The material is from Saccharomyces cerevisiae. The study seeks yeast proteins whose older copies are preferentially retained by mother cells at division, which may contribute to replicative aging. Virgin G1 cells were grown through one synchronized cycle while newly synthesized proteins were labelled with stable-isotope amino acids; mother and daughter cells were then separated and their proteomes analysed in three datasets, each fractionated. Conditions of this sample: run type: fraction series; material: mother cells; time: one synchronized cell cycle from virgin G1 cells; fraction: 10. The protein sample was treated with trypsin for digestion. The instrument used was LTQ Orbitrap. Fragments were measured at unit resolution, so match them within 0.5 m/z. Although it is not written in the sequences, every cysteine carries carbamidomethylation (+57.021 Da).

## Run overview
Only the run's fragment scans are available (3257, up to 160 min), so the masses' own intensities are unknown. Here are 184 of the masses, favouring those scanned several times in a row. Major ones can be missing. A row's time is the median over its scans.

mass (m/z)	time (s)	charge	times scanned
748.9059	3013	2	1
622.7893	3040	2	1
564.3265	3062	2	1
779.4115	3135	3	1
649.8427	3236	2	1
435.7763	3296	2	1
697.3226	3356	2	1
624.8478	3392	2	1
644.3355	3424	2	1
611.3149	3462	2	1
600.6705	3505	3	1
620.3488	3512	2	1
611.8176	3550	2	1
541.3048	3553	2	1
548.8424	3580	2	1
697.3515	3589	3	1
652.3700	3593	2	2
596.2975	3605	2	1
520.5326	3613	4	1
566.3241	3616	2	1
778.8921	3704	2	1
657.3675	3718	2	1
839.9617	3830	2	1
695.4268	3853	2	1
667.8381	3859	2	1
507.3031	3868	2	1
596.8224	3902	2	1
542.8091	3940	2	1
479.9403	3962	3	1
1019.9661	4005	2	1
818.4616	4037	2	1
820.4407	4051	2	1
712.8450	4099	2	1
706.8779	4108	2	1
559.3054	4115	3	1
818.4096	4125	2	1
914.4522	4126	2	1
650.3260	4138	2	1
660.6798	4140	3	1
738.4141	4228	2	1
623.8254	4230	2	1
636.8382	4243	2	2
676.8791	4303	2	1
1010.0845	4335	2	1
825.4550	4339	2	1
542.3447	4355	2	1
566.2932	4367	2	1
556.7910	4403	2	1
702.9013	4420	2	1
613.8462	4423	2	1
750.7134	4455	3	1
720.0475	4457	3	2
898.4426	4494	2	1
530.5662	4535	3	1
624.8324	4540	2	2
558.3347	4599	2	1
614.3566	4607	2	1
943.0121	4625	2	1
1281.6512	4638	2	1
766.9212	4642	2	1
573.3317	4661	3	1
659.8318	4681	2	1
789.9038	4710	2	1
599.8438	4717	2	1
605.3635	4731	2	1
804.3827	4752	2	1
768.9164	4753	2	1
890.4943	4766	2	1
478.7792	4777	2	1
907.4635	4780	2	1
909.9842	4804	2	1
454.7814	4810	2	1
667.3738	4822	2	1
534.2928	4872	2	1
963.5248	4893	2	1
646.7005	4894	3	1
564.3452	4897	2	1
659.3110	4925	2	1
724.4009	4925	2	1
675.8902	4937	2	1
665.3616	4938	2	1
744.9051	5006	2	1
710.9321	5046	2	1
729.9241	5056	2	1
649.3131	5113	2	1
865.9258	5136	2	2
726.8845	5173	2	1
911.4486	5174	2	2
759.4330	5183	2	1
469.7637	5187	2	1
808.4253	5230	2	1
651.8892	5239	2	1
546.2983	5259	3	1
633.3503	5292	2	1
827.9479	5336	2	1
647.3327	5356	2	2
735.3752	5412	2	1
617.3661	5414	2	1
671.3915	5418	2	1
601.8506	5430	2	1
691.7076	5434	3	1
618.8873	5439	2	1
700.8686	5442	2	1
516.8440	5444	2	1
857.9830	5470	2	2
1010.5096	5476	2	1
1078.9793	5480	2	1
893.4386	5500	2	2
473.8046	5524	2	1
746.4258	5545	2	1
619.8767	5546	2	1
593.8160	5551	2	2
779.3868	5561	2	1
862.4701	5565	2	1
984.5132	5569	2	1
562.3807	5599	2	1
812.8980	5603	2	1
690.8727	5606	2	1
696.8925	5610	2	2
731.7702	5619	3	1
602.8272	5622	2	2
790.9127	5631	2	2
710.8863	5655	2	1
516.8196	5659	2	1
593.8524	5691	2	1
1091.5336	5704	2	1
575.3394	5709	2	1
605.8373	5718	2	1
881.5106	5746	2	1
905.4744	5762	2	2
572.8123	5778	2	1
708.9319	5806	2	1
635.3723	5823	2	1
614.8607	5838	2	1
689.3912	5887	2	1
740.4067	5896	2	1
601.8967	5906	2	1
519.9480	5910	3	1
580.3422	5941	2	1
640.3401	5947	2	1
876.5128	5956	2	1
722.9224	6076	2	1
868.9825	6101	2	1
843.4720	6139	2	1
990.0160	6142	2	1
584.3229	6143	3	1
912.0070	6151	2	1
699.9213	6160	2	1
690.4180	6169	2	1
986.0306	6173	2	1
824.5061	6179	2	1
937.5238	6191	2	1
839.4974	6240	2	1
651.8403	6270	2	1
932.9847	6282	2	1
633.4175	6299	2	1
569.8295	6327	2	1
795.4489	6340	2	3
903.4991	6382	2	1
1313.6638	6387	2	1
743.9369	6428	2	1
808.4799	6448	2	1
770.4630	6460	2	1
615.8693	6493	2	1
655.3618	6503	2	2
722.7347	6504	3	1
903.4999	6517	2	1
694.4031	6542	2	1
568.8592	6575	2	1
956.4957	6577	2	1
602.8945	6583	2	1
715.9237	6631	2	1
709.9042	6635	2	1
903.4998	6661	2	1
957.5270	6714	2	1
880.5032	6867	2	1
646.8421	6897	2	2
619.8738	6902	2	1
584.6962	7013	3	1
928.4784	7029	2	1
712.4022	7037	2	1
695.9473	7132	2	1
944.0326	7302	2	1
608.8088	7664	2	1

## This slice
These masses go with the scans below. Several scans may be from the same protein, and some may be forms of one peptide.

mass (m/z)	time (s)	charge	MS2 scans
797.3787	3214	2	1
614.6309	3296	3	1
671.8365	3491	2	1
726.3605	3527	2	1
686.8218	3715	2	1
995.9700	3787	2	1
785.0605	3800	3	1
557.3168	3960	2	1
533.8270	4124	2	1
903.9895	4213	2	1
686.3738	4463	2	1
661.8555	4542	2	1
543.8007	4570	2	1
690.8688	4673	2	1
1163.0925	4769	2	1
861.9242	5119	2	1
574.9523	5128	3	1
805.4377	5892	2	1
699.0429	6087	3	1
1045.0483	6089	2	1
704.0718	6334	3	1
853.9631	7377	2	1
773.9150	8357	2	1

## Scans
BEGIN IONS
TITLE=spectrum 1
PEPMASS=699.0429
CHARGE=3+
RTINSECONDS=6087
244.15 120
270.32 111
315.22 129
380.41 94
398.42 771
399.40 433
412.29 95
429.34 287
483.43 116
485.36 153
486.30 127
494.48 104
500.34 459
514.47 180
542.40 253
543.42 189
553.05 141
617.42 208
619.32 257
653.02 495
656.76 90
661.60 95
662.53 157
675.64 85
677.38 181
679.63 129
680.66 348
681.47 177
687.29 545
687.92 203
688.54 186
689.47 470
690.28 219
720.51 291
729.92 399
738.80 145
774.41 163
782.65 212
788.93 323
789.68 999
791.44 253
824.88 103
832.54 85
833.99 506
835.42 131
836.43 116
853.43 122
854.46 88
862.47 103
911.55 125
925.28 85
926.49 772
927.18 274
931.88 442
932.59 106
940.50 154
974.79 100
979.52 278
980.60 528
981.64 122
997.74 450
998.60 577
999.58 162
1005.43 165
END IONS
Potential peptides:
#1 SQAQVYQSIVEAATLANAPK[Label:13C(6)] [90%]
Ion assignments: 619.32 is y6, 720.51 is y7 +T, 862.47 is y9 +AA, 940.50 is y18 2+, 677.38 is b6, 1005.43 is b9 +QSI, 553.05 is b10 2+ +V, 617.42 is b11 2+ +E, 653.02 is b12 2+ +A, 688.54 is b13 2+ +A, 738.80 is b14 2+ +T, 774.41 is y8-NH3, 729.92 is b14-H2O 2+, 791.44 is y8 or y15 2+

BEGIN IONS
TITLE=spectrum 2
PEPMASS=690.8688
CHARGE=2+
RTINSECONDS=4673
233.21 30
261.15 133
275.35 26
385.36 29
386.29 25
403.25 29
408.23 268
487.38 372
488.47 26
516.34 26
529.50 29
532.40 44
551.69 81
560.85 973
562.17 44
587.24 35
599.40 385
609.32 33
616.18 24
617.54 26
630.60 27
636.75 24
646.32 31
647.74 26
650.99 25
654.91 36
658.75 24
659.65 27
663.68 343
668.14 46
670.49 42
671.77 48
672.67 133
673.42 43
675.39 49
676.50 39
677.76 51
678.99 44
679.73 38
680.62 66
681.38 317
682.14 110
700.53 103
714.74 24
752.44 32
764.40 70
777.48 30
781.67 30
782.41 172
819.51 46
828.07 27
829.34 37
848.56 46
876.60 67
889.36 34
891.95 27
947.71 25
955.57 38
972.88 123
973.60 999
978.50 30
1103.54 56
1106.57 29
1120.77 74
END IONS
Potential peptides:
#1 MEFPGLTPVQQK[Label:13C(6)] [98%]
Ion assignments: 819.51 is y7, 876.60 is y8 +G, 973.60 is y9 +P, 487.38 is y9 2+, 1120.77 is y10 +F, 560.85 is y10 2+, 261.15 is b2 +ME, 408.23 is b3 +F, 675.39 is b6 +PGL, 233.21 is a2, 681.38 is prec-H2O 2+

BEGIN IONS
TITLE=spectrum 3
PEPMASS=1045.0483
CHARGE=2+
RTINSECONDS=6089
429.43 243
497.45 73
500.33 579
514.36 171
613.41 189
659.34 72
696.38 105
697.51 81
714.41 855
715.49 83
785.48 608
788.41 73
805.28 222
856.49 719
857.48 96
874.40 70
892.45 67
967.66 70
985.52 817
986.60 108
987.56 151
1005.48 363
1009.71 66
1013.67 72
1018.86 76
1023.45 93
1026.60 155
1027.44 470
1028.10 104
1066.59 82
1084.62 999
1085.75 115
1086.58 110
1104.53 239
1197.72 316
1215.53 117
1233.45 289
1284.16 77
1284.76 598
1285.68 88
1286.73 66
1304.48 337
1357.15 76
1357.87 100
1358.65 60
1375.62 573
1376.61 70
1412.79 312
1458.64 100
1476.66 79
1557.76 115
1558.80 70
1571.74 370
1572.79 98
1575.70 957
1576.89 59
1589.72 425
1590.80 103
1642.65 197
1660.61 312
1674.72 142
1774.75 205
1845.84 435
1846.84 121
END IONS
Relative to scan 1, this peptide measures about 6.02 Da lighter. Recurring here: that scan's b9. Moved by the same mass: that scan's y6 to 613.41, y7 to 714.41, y9 to 856.49.
Potential peptides:
#1 SQAQVYQSIVEAATLANAPK [99%]
Ion assignments: 429.43 is y4, 500.33 is y5 +A, 613.41 is y6 +L, 714.41 is y7 +T, 785.48 is y8 +A, 856.49 is y9 +A, 985.52 is y10 +E, 1084.62 is y11 +V, 1197.72 is y12 +I, 1284.76 is y13 +S, 1412.79 is y14 +Q, 1575.70 is y15 +Y, 1674.72 is y16 +V, 514.36 is b5, 805.28 is b7 +YQ, 892.45 is b8 +S, 1005.48 is b9 +I, 1104.53 is b10 +V, 1233.45 is b11 +E, 1304.48 is b12 +A, 1375.62 is b13 +A, 1476.66 is b14 +T, 1589.72 is b15 +L, 1660.61 is b16 +A, 1774.75 is b17 +N, 1845.84 is b18 +A, 696.38 is y7-H2O, 967.66 is y10-H2O, 1066.59 is y11-H2O, 1557.76 is y15-H2O, 497.45 is b5-NH3, 659.34 is b6-H2O, 874.40 is b8-H2O, 987.56 is b9-H2O, 1215.53 is b11-H2O, 1458.64 is b14-H2O, 1571.74 is b15-H2O, 1642.65 is b16-H2O, 715.49 is y7 isotope, 857.48 is y9 isotope, 986.60 is y10 isotope, 1085.75 is y11 isotope, 1285.68 is y13 isotope, 1376.61 is b13 isotope, 1576.89 is y15 isotope, 1590.80 is b15 isotope, 1846.84 is b18 isotope

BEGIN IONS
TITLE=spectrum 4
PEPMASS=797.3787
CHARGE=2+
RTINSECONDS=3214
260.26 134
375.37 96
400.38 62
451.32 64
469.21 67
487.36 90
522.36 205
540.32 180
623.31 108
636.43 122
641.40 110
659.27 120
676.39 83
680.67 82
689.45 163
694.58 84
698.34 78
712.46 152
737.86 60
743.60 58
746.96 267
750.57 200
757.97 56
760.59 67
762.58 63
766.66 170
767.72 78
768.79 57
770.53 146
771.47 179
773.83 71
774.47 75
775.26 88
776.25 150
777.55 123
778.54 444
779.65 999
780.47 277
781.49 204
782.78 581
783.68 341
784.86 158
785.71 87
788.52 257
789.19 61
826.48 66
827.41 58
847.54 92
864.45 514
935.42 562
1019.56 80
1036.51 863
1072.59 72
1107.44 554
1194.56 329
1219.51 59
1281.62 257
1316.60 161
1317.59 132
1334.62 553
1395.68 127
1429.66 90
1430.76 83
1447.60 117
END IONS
Potential peptides:
#1 TPNSSATANNNFDIK [99%]
Ion assignments: 260.26 is y2 +IK, 375.37 is y3 +D, 522.36 is y4 +F, 636.43 is y5 +N, 750.57 is y6 +N, 864.45 is y7 +N, 935.42 is y8 +A, 1036.51 is y9 +T, 1107.44 is y10 +A, 1194.56 is y11 +S, 1281.62 is y12 +S, 1395.68 is y13 +N, 698.34 is y13 2+, 746.96 is y14 2+ +P, 400.38 is b4, 487.36 is b5 +S, 659.27 is b7 +AT, 1072.59 is b11, 1219.51 is b12 +F, 1334.62 is b13 +D, 1447.60 is b14 +I, 1019.56 is y9-NH3, 689.45 is y13-H2O 2+, 737.86 is y14-H2O 2+, 469.21 is b5-H2O, 540.32 is b6-H2O, 826.48 is b9-H2O, 1316.60 is b13-H2O, 1429.66 is b14-H2O, 641.40 is y12 2+ or b7-H2O, 788.52 is prec-H2O 2+, 1430.76 is b14-H2O isotope

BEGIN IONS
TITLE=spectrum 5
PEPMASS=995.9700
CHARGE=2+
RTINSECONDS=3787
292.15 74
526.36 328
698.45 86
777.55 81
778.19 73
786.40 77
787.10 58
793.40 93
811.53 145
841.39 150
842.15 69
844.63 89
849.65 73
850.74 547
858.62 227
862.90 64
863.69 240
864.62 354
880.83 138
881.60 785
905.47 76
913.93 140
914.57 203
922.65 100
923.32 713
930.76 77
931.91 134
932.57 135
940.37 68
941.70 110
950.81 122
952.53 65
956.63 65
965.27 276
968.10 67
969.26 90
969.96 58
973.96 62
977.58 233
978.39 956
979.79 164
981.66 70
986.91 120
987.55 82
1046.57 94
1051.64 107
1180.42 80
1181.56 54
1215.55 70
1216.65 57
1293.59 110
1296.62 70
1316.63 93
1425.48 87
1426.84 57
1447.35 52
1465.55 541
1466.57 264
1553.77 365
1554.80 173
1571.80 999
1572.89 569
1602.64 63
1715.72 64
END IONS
Potential peptides:
#1 MCKPGTTFQELGDHIEK [99%]
Ion assignments: 526.36 is y4, 698.45 is y6 +GD, 811.53 is y7 +L, 940.37 is y8 +E, 1215.55 is y10 +FQ, 1316.63 is y11 +T, 1571.80 is y14 +PGT, 786.40 is y14 2+, 850.74 is y15 2+ +K, 930.76 is y16 2+ +C, 292.15 is b2 +MC, 923.32 is b8, 1051.64 is b9 +Q, 1180.42 is b10 +E, 1293.59 is b11 +L, 1465.55 is b13 +GD, 1602.64 is b14 +H, 1715.72 is b15 +I, 858.62 is b15 2+, 777.55 is y14-H2O 2+, 905.47 is b8-H2O, 986.91 is prec-H2O 2+, 1181.56 is b10 isotope, 1216.65 is y10 isotope, 1466.57 is b13 isotope, 1572.89 is y14 isotope

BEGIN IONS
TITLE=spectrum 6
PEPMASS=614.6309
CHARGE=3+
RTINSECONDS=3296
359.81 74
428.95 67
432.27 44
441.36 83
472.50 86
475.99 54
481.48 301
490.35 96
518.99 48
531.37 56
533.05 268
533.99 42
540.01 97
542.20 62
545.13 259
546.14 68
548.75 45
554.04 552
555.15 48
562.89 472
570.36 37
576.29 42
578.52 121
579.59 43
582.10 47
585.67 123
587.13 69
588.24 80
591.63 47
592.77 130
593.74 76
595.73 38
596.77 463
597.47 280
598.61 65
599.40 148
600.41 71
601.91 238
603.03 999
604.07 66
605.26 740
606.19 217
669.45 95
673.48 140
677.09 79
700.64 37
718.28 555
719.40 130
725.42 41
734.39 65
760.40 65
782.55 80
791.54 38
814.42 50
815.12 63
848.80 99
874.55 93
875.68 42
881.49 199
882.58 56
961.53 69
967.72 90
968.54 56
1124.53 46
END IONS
Potential peptides:
#1 RQFIQSNSYIDDNNK [99%]
Ion assignments: 490.35 is y4, 605.26 is y5 +D, 718.28 is y6 +I, 359.81 is y6 2+, 881.49 is y7 +Y, 441.36 is y7 2+, 585.67 is y10 2+ +SNS, 432.27 is b3 +RQF, 673.48 is b5 +IQ, 760.40 is b6 +S, 874.55 is b7 +N, 961.53 is b8 +S, 481.48 is b8 2+, 1124.53 is b9 +Y, 562.89 is b9 2+, 677.09 is b11 2+ +ID, 734.39 is b12 2+ +D, 791.54 is b13 2+ +N, 848.80 is b14 2+ +N, 588.24 is y5-NH3, 533.05 is y9-H2O 2+, 472.50 is b8-H2O 2+, 554.04 is b9-H2O 2+, 782.55 is b13-H2O 2+, 606.19 is y5 isotope, 719.40 is y6 isotope, 875.68 is b7 isotope, 882.58 is y7 isotope

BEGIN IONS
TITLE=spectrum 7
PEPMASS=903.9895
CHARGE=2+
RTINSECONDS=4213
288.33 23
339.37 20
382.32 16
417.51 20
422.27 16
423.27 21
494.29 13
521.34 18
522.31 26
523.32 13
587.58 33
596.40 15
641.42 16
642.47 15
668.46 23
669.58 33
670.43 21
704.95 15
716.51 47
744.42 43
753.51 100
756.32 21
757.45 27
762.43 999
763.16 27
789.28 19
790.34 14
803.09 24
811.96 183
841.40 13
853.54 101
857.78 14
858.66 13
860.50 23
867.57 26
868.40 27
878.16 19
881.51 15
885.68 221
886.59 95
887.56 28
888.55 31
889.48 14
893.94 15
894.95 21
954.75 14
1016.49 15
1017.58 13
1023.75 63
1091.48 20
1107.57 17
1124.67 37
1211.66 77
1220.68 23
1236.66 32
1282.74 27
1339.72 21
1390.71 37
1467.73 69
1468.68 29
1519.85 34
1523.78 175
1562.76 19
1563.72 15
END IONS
Potential peptides:
#1 AIVPSGASTGIHEAVELR [99%]
Ion assignments: 288.33 is y2 +LR, 417.51 is y3 +E, 587.58 is y5 +AV, 716.51 is y6 +E, 853.54 is y7 +H, 1023.75 is y9 +GI, 1124.67 is y10 +T, 1211.66 is y11 +S, 1282.74 is y12 +A, 1339.72 is y13 +G, 1523.78 is y15 +PS, 762.43 is y15 2+, 811.96 is y16 2+ +V, 596.40 is b7, 1220.68 is b13, 1390.71 is b15 +AV, 1519.85 is b16 +E, 753.51 is y15-H2O 2+, 803.09 is y16-H2O 2+

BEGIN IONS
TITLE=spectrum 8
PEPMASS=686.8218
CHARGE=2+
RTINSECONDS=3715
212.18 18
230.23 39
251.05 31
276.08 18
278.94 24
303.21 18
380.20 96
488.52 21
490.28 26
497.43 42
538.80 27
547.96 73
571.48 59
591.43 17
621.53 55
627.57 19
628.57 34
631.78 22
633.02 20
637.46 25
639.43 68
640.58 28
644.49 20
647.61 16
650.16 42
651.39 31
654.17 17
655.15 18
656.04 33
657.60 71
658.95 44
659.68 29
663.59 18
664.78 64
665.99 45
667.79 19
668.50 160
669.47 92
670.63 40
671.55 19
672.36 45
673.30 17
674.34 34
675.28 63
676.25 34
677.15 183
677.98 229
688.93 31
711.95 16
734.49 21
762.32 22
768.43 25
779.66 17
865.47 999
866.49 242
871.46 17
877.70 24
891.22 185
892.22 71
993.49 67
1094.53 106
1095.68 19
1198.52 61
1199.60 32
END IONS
Potential peptides:
#1 MFTKPEYWDR [99%]
Ion assignments: 639.43 is y4, 768.43 is y5 +E, 865.47 is y6 +P, 993.49 is y7 +K, 497.43 is y7 2+, 1094.53 is y8 +T, 547.96 is y8 2+, 380.20 is b3 +MFT, 734.49 is b6 +KPE, 1198.52 is b9 +YWD, 490.28 is b4-H2O, 251.05 is a2, 677.98 is prec-H2O 2+, 640.58 is y4 isotope, 866.49 is y6 isotope, 1095.68 is y8 isotope, 1199.60 is b9 isotope

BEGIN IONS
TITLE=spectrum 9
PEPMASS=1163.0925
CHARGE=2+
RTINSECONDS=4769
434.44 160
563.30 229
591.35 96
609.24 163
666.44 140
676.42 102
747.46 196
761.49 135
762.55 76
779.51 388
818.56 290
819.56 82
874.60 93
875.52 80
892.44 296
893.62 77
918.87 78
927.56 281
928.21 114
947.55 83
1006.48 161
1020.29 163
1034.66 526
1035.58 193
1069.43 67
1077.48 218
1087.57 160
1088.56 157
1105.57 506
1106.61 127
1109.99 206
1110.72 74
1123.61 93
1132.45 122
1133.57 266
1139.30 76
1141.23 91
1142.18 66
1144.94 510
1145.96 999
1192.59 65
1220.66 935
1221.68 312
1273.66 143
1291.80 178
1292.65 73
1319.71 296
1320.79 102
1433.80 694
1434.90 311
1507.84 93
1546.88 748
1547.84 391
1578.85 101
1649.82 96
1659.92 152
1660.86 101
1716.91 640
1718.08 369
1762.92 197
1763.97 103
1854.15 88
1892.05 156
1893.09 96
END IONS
Potential peptides:
#1 ATNGGAHGIINVSVSEAAIEASTR [99%]
Ion assignments: 434.44 is y4, 563.30 is y5 +E, 676.42 is y6 +I, 747.46 is y7 +A, 818.56 is y8 +A, 947.55 is y9 +E, 1034.66 is y10 +S, 1133.57 is y11 +V, 1220.66 is y12 +S, 1319.71 is y13 +V, 1433.80 is y14 +N, 1546.88 is y15 +I, 1659.92 is y16 +I, 1716.91 is y17 +G, 1854.15 is y18 +H, 927.56 is y18 2+, 1020.29 is y21 2+ +GGA, 609.24 is b7, 666.44 is b8 +G, 779.51 is b9 +I, 892.44 is b10 +I, 1006.48 is b11 +N, 1105.57 is b12 +V, 1192.59 is b13 +S, 1291.80 is b14 +V, 1507.84 is b16 +SE, 1578.85 is b17 +A, 1649.82 is b18 +A, 1762.92 is b19 +I, 1892.05 is b20 +E, 591.35 is b7-H2O, 761.49 is b9-H2O, 874.60 is b10-H2O, 1087.57 is b12-H2O, 1273.66 is b14-H2O, 819.56 is y8 isotope, 893.62 is b10 isotope, 1035.58 is y10 isotope, 1106.61 is b12 isotope, 1221.68 is y12 isotope, 1292.65 is b14 isotope, 1320.79 is y13 isotope, 1434.90 is y14 isotope, 1547.84 is y15 isotope, 1660.86 is y16 isotope, 1718.08 is y17 isotope, 1763.97 is b19 isotope, 1893.09 is b20 isotope

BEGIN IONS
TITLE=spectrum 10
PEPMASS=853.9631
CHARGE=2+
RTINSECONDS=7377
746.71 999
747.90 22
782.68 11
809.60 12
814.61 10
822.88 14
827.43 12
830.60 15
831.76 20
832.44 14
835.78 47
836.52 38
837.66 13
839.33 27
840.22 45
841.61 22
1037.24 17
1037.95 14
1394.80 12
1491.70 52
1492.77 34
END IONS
Potential peptides:
#1 SQPPFLTEMALVVFK [60%]
Ion assignments: 1491.70 is y13, 746.71 is y13 2+, 1492.77 is y13 isotope

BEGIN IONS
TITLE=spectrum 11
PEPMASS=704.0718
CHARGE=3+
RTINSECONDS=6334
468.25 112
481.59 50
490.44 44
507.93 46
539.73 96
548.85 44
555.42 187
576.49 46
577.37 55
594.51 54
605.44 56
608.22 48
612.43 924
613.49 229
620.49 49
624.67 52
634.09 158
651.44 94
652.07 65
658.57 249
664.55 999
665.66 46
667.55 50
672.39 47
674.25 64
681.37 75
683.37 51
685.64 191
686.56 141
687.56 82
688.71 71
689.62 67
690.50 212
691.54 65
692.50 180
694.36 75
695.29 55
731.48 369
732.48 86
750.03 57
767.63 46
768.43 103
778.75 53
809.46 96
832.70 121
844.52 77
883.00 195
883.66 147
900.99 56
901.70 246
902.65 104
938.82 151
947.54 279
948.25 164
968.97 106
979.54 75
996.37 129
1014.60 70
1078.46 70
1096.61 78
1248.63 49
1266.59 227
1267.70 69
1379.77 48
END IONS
Potential peptides: no reliable match

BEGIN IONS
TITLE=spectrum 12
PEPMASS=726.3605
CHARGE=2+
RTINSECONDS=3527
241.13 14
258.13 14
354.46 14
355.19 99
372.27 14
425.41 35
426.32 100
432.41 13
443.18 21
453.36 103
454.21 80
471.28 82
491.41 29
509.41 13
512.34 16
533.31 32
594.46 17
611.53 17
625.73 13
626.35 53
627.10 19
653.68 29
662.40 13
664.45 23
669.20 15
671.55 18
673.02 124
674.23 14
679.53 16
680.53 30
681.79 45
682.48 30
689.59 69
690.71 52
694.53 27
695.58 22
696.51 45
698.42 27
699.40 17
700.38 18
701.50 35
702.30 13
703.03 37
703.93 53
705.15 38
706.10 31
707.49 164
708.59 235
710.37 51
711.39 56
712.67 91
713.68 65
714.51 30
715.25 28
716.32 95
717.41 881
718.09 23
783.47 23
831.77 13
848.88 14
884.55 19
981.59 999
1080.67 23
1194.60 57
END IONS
Potential peptides:
#1 QENVPTSYTSGLR [99%]
Ion assignments: 533.31 is y5, 696.51 is y6 +Y, 783.47 is y7 +S, 981.59 is y9 +PT, 491.41 is y9 2+, 1080.67 is y10 +V, 1194.60 is y11 +N, 471.28 is b4, 355.19 is b3-NH3, 453.36 is b4-H2O, 717.41 is prec-H2O 2+

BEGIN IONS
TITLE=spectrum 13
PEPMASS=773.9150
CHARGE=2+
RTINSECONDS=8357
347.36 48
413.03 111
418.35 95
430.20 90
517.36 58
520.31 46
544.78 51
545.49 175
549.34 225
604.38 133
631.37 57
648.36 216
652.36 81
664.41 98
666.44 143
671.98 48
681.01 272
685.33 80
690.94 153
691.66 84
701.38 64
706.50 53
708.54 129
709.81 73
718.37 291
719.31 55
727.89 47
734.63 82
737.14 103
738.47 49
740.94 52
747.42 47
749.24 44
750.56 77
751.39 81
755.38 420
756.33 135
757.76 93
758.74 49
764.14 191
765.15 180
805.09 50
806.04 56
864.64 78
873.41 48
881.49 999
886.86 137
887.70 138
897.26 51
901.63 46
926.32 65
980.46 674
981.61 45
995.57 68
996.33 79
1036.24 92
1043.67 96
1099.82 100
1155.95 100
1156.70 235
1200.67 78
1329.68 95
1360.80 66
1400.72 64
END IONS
Potential peptides: no reliable match

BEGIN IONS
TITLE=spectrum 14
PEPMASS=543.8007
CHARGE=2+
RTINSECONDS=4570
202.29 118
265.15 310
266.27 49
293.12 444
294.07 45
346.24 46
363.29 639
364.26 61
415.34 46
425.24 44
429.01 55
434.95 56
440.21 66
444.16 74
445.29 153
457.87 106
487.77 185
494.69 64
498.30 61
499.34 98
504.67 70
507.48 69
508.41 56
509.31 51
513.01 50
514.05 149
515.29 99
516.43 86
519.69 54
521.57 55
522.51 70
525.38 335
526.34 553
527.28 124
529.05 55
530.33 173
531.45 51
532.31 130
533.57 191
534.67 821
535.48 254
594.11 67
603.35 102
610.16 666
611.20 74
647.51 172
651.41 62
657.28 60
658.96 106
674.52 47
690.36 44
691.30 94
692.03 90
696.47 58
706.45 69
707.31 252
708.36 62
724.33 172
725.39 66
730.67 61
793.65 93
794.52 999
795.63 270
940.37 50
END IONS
Potential peptides:
#1 YEFNGIPLK[Label:13C(6)] [99%]
Ion assignments: 266.27 is y2 +LK[Label:13C(6)], 363.29 is y3 +P, 647.51 is y6 +NGI, 794.52 is y7 +F, 293.12 is b2 +YE, 440.21 is b3 +F, 724.33 is b6 +NGI, 346.24 is y3-NH3, 707.31 is b6-NH3, 265.15 is a2, 534.67 is prec-H2O 2+, 364.26 is y3 isotope, 708.36 is b6-NH3 isotope, 725.39 is b6 isotope, 795.63 is y7 isotope

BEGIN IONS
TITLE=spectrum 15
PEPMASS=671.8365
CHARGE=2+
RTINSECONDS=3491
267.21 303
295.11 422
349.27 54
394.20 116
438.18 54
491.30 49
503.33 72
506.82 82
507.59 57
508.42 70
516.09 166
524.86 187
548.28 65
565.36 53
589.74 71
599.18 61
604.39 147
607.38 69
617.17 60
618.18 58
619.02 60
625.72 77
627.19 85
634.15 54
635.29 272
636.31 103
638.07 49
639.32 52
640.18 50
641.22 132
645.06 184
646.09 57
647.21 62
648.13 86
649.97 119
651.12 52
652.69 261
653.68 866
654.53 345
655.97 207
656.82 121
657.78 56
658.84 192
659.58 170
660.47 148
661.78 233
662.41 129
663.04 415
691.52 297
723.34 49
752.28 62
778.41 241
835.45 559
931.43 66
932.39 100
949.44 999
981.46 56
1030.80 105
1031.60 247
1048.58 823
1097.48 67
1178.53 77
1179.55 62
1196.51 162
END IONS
Potential peptides:
#1 FFVNGSSTEQVK [99%]
Ion assignments: 503.33 is y4, 604.39 is y5 +T, 691.52 is y6 +S, 778.41 is y7 +S, 835.45 is y8 +G, 949.44 is y9 +N, 1048.58 is y10 +V, 524.86 is y10 2+, 295.11 is b2 +FF, 394.20 is b3 +V, 508.42 is b4 +N, 565.36 is b5 +G, 1097.48 is b10, 1196.51 is b11 +V, 931.43 is y9-H2O, 932.39 is y9-NH3, 1031.60 is y10-NH3, 491.30 is b4-NH3, 548.28 is b5-NH3, 635.29 is b6-NH3, 267.21 is a2, 663.04 is prec-H2O 2+, 636.31 is b6-NH3 isotope

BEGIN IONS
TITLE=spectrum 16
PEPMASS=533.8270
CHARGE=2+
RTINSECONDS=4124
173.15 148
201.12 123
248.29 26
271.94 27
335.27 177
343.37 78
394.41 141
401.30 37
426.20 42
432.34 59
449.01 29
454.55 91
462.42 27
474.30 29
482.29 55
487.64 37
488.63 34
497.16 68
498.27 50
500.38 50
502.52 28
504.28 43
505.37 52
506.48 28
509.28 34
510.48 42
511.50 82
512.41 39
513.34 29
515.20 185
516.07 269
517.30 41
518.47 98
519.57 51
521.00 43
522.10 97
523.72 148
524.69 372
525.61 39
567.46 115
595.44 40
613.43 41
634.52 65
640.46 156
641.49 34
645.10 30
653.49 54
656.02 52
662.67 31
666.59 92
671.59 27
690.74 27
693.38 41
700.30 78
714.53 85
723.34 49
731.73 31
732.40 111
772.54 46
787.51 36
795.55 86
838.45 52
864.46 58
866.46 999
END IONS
Potential peptides:
#1 TVAEVILSTK[Label:13C(6)] [98%]
Ion assignments: 454.55 is y4, 567.46 is y5 +I, 666.59 is y6 +V, 866.46 is y8 +AE, 201.12 is b2 +TV, 401.30 is b4 +AE, 500.38 is b5 +V, 613.43 is b6 +I, 482.29 is b5-H2O, 595.44 is b6-H2O, 173.15 is a2, 795.55 is y7 or b8-H2O, 524.69 is prec-H2O 2+

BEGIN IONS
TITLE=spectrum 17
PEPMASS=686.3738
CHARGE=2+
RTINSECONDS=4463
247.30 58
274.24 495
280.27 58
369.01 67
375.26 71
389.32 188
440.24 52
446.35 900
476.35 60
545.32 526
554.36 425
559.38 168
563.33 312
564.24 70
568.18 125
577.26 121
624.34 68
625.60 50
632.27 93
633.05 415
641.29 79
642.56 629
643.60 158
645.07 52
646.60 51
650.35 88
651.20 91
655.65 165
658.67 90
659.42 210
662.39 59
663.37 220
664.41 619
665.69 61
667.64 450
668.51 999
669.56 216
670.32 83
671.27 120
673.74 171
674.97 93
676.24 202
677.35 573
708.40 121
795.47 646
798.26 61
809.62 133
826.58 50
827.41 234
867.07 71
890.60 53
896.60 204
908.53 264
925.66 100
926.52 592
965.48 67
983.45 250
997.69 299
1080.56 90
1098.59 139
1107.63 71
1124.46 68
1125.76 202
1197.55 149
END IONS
Potential peptides:
#1 FVQTTMLVGDVR[Label:13C(6)] [99%]
Ion assignments: 280.27 is y2 +VR[Label:13C(6)], 664.41 is y6, 795.47 is y7 +M, 896.60 is y8 +T, 997.69 is y9 +T, 1125.76 is y10 +Q, 563.33 is y10 2+, 247.30 is b2 +FV, 375.26 is b3 +Q, 476.35 is b4 +T, 577.26 is b5 +T, 708.40 is b6 +M, 646.60 is y6-H2O, 1107.63 is y10-H2O, 559.38 is b5-H2O, 677.35 is prec-H2O 2+

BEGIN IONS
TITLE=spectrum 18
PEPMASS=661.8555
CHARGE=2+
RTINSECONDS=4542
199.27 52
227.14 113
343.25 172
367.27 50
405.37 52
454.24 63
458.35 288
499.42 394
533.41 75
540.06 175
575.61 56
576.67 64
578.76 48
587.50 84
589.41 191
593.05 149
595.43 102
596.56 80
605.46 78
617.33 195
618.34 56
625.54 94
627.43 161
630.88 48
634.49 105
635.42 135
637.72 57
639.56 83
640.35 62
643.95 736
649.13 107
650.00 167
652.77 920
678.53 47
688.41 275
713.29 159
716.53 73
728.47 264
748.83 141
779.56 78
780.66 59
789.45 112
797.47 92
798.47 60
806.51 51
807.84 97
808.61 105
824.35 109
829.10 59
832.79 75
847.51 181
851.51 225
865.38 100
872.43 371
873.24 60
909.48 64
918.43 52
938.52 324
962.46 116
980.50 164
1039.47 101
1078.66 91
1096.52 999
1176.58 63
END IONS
Potential peptides:
#1 ILGTSYVMDPVK [99%]
Ion assignments: 343.25 is y3 +PVK, 458.35 is y4 +D, 589.41 is y5 +M, 688.41 is y6 +V, 851.51 is y7 +Y, 938.52 is y8 +S, 1039.47 is y9 +T, 1096.52 is y10 +G, 605.46 is y11 2+ +L, 227.14 is b2 +IL, 635.42 is b6, 865.38 is b8 +VM, 980.50 is b9 +D, 1176.58 is b11 +PV, 1078.66 is y10-H2O, 367.27 is b4-H2O, 454.24 is b5-H2O, 617.33 is b6-H2O, 716.53 is b7-H2O, 847.51 is b8-H2O, 962.46 is b9-H2O, 199.27 is a2, 652.77 is prec-H2O 2+, 618.34 is b6-H2O isotope

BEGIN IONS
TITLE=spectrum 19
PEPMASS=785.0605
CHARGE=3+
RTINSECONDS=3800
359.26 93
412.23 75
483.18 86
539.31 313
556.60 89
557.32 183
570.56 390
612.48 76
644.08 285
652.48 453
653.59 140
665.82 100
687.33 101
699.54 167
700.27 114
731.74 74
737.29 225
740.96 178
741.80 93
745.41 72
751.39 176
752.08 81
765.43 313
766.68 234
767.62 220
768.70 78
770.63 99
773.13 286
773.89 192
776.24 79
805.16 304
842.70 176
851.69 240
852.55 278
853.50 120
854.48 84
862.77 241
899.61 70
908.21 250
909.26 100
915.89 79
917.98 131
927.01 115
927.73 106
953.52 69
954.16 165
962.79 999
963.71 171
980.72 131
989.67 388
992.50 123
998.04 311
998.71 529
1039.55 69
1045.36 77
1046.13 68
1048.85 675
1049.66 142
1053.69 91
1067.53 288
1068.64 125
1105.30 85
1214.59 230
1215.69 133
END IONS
Potential peptides:
#1 GSITAAEDKHEFSQSIIYQTK [99%]
Ion assignments: 539.31 is y4, 652.48 is y5 +I, 765.43 is y6 +I, 852.55 is y7 +S, 1067.53 is y9 +SQ, 1214.59 is y10 +F, 740.96 is y12 2+ +HE, 805.16 is y13 2+ +K, 862.77 is y14 2+ +D, 927.01 is y15 2+ +E, 962.79 is y16 2+ +A, 998.04 is y17 2+ +A, 665.82 is y17 3+, 1048.85 is y18 2+ +T, 699.54 is y18 3+, 1105.30 is y19 2+ +I, 737.29 is y19 3+, 359.26 is b4, 745.41 is b8, 570.56 is b11 2+ +KHE, 644.08 is b12 2+ +F, 687.33 is b13 2+ +S, 751.39 is b14 2+ +Q, 851.69 is b16 2+ +SI, 908.21 is b17 2+ +I, 989.67 is b18 2+ +Y, 1053.69 is b19 2+ +Q, 953.52 is y16-H2O 2+, 1039.55 is y18-H2O 2+, 412.23 is b5-H2O, 483.18 is b6-H2O, 992.50 is b10-H2O, 980.72 is y8 or b18-H2O 2+, 653.59 is y5 isotope, 853.50 is y7 isotope, 1068.64 is y9 isotope, 1215.69 is y10 isotope

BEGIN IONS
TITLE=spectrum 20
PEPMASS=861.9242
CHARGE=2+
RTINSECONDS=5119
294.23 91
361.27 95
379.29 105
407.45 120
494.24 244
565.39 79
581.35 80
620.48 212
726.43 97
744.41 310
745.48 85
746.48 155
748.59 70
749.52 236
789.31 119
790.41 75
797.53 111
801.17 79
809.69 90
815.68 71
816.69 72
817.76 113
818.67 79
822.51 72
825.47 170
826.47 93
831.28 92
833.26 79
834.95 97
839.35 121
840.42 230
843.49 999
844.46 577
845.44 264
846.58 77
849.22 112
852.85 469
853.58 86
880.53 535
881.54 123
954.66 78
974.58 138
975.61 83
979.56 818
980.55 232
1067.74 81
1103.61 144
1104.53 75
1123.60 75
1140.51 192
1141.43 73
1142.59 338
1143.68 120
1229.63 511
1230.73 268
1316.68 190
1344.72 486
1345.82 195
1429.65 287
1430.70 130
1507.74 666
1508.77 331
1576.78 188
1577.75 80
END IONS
Potential peptides:
#1 SKYDSYVMENVLFK [99%]
Ion assignments: 294.23 is y2 +FK, 407.45 is y3 +L, 620.48 is y5 +NV, 749.52 is y6 +E, 880.53 is y7 +M, 979.56 is y8 +V, 1142.59 is y9 +Y, 1229.63 is y10 +S, 1344.72 is y11 +D, 1507.74 is y12 +Y, 379.29 is b3 +SKY, 494.24 is b4 +D, 581.35 is b5 +S, 744.41 is b6 +Y, 843.49 is b7 +V, 974.58 is b8 +M, 1103.61 is b9 +E, 1316.68 is b11 +NV, 1429.65 is b12 +L, 1576.78 is b13 +F, 809.69 is y13-H2O 2+, 361.27 is b3-H2O, 726.43 is b6-H2O, 825.47 is b7-H2O, 852.85 is prec-H2O 2+, 745.48 is b6 isotope, 826.47 is b7-H2O isotope, 844.46 is b7 isotope, 881.54 is y7 isotope, 975.61 is b8 isotope, 980.55 is y8 isotope, 1104.53 is b9 isotope, 1143.68 is y9 isotope, 1230.73 is y10 isotope, 1345.82 is y11 isotope, 1430.70 is b12 isotope, 1508.77 is y12 isotope, 1577.75 is b13 isotope

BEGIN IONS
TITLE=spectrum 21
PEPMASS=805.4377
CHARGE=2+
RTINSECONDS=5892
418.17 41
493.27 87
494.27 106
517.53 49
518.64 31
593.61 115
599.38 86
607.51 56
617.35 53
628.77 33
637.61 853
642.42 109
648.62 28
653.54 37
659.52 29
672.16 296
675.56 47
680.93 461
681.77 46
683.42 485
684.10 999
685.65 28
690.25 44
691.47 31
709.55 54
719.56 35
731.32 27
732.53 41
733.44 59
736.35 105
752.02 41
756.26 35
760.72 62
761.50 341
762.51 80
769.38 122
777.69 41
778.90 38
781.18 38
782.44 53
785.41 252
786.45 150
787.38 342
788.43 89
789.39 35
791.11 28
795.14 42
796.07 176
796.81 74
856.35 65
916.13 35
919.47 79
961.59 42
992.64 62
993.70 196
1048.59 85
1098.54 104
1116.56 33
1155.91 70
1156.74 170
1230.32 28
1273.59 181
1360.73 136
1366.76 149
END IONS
Potential peptides: not identified

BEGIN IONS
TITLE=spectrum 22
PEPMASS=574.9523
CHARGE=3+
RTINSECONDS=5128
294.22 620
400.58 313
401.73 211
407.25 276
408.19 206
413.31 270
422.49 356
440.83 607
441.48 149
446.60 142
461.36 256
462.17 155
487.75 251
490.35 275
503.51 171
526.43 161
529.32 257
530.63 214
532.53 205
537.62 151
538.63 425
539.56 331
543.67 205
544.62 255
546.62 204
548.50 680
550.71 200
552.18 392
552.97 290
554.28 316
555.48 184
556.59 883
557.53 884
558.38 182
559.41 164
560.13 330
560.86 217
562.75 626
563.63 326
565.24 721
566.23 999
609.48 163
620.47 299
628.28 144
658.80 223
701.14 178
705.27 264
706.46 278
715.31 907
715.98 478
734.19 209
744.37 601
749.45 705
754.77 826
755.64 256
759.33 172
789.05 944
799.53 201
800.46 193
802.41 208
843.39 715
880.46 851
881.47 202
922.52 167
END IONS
The same neutral mass as scan 20, in a different charge state and at about the same time. Recurring here: scan 20's b6, b7, y2, y3, y5, y6 and y7.
Potential peptides:
#1 SKYDSYVMENVLFK [99%]
Ion assignments: 294.22 is y2 +FK, 407.25 is y3 +L, 620.47 is y5 +NV, 749.45 is y6 +E, 880.46 is y7 +M, 440.83 is y7 2+, 490.35 is y8 2+ +V, 754.77 is y12 2+, 744.37 is b6, 843.39 is b7 +V, 422.49 is b7 2+, 487.75 is b8 2+ +M, 552.18 is b9 2+ +E, 609.48 is b10 2+ +N, 658.80 is b11 2+ +V, 715.31 is b12 2+ +L, 789.05 is b13 2+ +F, 706.46 is b12-H2O 2+, 881.47 is y7 isotope

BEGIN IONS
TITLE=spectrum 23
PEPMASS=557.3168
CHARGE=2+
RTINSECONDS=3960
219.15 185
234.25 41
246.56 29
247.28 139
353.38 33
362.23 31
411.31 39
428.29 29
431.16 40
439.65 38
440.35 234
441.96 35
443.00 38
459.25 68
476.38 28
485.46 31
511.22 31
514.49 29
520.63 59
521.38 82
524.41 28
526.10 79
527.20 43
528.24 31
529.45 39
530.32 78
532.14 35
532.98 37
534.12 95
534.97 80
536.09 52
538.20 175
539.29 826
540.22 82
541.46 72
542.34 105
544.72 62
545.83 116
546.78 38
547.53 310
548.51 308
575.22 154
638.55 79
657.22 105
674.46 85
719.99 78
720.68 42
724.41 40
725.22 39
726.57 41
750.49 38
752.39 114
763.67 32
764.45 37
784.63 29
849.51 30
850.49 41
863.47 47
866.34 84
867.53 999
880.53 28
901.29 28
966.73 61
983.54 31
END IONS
Potential peptides:
#1 FVDNVVSLSK[Label:13C(6)] [99%]
Ion assignments: 353.38 is y3 +LSK[Label:13C(6)], 440.35 is y4 +S, 539.29 is y5 +V, 638.55 is y6 +V, 752.39 is y7 +N, 867.53 is y8 +D, 966.73 is y9 +V, 247.28 is b2 +FV, 362.23 is b3 +D, 476.38 is b4 +N, 575.22 is b5 +V, 674.46 is b6 +V, 521.38 is y5-H2O, 849.51 is y8-H2O, 850.49 is y8-NH3, 459.25 is b4-NH3, 657.22 is b6-NH3, 219.15 is a2, 540.22 is y5 isotope

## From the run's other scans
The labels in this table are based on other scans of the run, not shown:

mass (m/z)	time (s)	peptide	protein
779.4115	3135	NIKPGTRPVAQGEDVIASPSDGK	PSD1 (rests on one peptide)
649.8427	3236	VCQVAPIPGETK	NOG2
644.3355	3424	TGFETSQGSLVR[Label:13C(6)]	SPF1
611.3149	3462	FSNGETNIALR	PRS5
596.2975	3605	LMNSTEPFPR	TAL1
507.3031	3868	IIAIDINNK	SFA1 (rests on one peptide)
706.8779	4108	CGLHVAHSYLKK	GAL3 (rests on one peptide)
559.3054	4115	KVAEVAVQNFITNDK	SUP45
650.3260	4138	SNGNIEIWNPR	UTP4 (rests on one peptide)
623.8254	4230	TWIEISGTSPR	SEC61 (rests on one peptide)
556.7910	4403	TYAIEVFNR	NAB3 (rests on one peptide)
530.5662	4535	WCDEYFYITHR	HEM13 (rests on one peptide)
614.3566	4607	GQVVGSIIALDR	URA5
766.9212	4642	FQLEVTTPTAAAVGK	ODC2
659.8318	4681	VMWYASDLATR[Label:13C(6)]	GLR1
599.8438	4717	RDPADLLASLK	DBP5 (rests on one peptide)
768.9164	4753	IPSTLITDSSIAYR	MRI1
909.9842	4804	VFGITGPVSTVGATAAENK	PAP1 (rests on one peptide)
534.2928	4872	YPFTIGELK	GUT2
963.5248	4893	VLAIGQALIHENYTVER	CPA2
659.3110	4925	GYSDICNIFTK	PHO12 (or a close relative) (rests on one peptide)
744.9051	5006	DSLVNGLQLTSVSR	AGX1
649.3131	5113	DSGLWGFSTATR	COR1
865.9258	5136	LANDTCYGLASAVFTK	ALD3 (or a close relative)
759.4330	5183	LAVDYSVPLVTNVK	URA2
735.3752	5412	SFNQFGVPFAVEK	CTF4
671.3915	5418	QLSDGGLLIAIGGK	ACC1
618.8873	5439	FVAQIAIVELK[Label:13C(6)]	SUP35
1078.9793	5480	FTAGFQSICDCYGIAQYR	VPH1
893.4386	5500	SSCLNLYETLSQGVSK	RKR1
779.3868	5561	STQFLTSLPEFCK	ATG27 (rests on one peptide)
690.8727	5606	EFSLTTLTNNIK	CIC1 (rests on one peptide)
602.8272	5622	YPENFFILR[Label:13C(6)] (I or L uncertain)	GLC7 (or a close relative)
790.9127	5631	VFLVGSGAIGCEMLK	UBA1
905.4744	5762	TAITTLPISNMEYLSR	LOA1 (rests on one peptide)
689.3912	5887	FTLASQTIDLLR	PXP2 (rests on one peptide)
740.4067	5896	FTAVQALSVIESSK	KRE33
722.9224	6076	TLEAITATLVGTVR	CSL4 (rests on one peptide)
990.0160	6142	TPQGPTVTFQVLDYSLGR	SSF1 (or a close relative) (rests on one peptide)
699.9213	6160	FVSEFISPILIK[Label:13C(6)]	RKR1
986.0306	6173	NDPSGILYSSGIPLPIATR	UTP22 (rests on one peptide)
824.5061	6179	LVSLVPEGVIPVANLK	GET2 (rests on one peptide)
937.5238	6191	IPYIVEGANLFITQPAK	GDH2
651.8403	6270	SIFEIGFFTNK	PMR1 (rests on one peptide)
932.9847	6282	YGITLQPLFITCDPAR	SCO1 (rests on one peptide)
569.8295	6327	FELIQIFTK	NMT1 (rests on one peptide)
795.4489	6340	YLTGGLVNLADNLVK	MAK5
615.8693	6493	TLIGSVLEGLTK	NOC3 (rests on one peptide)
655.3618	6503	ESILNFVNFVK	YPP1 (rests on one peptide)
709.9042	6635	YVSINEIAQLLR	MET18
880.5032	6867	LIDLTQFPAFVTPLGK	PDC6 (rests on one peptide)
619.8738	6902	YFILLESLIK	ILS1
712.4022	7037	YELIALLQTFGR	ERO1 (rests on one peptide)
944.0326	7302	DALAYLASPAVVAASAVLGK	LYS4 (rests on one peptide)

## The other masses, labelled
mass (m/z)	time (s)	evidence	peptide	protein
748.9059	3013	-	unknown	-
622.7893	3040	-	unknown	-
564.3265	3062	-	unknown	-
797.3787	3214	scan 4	TPNSSATANNNFDIK	PRS5
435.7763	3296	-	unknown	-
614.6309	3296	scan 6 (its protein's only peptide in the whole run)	RQFIQSNSYIDDNNK	YOL057W (rests on one peptide)
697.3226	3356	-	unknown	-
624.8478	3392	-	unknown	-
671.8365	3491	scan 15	FFVNGSSTEQVK	MET18
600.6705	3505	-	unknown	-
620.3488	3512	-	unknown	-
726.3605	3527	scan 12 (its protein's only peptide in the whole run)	QENVPTSYTSGLR	YOR283W (rests on one peptide)
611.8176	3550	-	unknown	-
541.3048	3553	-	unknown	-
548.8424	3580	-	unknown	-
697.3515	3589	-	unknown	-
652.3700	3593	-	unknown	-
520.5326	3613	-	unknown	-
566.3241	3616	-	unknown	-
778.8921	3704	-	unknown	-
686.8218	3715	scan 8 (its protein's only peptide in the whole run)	MFTKPEYWDR	CDC73 (rests on one peptide)
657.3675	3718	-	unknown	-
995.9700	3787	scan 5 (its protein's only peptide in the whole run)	MCKPGTTFQELGDHIEK	MAP1 (rests on one peptide)
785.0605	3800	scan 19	GSITAAEDKHEFSQSIIYQTK	PDR5
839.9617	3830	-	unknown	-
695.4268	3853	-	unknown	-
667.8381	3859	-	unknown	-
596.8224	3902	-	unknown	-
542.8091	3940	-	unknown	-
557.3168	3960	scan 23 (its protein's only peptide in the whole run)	FVDNVVSLSK[Label:13C(6)]	PTC7 (rests on one peptide)
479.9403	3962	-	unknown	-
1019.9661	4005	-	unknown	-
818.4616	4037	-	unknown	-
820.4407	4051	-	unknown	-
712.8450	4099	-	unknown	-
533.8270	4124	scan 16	TVAEVILSTK[Label:13C(6)]	RRP12
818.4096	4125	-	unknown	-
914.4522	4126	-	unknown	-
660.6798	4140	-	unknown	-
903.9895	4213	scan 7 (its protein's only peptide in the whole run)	AIVPSGASTGIHEAVELR	ERR1 (or a close relative) (rests on one peptide)
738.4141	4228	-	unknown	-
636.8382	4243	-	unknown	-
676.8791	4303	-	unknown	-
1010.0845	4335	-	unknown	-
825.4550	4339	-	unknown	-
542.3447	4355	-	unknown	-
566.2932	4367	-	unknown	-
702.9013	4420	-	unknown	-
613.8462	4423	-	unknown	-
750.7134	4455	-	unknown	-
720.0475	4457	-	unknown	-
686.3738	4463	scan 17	FVQTTMLVGDVR[Label:13C(6)]	PRS5
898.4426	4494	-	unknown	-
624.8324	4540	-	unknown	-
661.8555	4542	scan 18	ILGTSYVMDPVK	PDH1
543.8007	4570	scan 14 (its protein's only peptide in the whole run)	YEFNGIPLK[Label:13C(6)]	POM152 (rests on one peptide)
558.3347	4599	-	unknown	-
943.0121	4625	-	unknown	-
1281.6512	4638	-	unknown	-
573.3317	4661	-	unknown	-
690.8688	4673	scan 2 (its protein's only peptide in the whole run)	MEFPGLTPVQQK[Label:13C(6)]	MSS116 (rests on one peptide)
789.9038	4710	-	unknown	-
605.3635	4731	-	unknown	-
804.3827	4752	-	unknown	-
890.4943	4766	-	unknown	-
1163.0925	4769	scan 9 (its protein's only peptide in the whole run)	ATNGGAHGIINVSVSEAAIEASTR	ADH2 (rests on one peptide)
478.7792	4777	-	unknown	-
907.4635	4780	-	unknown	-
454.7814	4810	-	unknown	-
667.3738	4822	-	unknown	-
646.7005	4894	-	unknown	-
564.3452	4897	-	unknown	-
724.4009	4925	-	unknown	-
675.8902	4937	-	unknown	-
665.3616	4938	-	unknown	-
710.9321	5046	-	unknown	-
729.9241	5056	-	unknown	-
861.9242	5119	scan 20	SKYDSYVMENVLFK	PDH1
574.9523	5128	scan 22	SKYDSYVMENVLFK	PDH1
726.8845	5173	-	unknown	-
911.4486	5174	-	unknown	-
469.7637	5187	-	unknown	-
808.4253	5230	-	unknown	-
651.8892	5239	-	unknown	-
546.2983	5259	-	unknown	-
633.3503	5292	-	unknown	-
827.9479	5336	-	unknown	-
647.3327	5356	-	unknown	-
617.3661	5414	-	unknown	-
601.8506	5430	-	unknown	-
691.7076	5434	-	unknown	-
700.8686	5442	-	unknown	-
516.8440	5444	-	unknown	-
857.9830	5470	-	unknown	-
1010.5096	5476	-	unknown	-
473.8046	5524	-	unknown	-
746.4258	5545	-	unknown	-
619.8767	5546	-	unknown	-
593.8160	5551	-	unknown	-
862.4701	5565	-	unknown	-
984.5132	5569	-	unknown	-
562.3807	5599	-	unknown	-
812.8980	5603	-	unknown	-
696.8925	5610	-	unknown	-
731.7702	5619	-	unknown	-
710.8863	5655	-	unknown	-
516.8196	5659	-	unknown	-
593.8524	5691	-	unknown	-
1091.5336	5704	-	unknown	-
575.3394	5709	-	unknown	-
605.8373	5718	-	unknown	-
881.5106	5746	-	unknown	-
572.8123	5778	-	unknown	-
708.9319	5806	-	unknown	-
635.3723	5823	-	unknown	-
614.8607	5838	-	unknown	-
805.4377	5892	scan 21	unknown	-
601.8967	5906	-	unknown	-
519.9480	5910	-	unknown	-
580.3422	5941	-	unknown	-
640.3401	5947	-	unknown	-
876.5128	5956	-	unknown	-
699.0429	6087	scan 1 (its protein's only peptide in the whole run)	SQAQVYQSIVEAATLANAPK[Label:13C(6)]	CDC39 (rests on one peptide)
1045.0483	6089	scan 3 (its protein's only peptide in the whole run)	SQAQVYQSIVEAATLANAPK	CDC39 (rests on one peptide)
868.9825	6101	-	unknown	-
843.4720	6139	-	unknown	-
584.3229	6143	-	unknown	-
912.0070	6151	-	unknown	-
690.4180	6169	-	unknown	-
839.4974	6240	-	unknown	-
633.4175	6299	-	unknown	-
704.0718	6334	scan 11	unknown	-
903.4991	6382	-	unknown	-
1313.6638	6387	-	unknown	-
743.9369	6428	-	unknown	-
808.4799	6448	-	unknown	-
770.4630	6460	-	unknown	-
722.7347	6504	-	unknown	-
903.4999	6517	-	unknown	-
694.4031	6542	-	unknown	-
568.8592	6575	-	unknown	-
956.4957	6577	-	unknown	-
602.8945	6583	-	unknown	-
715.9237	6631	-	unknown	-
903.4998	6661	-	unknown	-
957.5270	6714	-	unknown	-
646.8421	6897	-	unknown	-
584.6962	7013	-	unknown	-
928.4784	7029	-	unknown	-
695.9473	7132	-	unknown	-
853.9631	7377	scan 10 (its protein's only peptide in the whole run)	SQPPFLTEMALVVFK (uncertain)	NTH1, if the peptide is right (rests on one peptide)
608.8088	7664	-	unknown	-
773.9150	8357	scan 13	unknown	-

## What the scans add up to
- Scans 4 and 17: 2 peptides of Ribose-phosphate pyrophosphokinase 5 (PRS5, Q12265). These scans cover residues 165-179 and 378-389 of its 496 residues.
- Scans 18, 20 and 22: 2 peptides of Probable 2-methylcitrate dehydratase (PDH1, Q12428). These scans cover residues 101-112 and 302-315 of its 516 residues.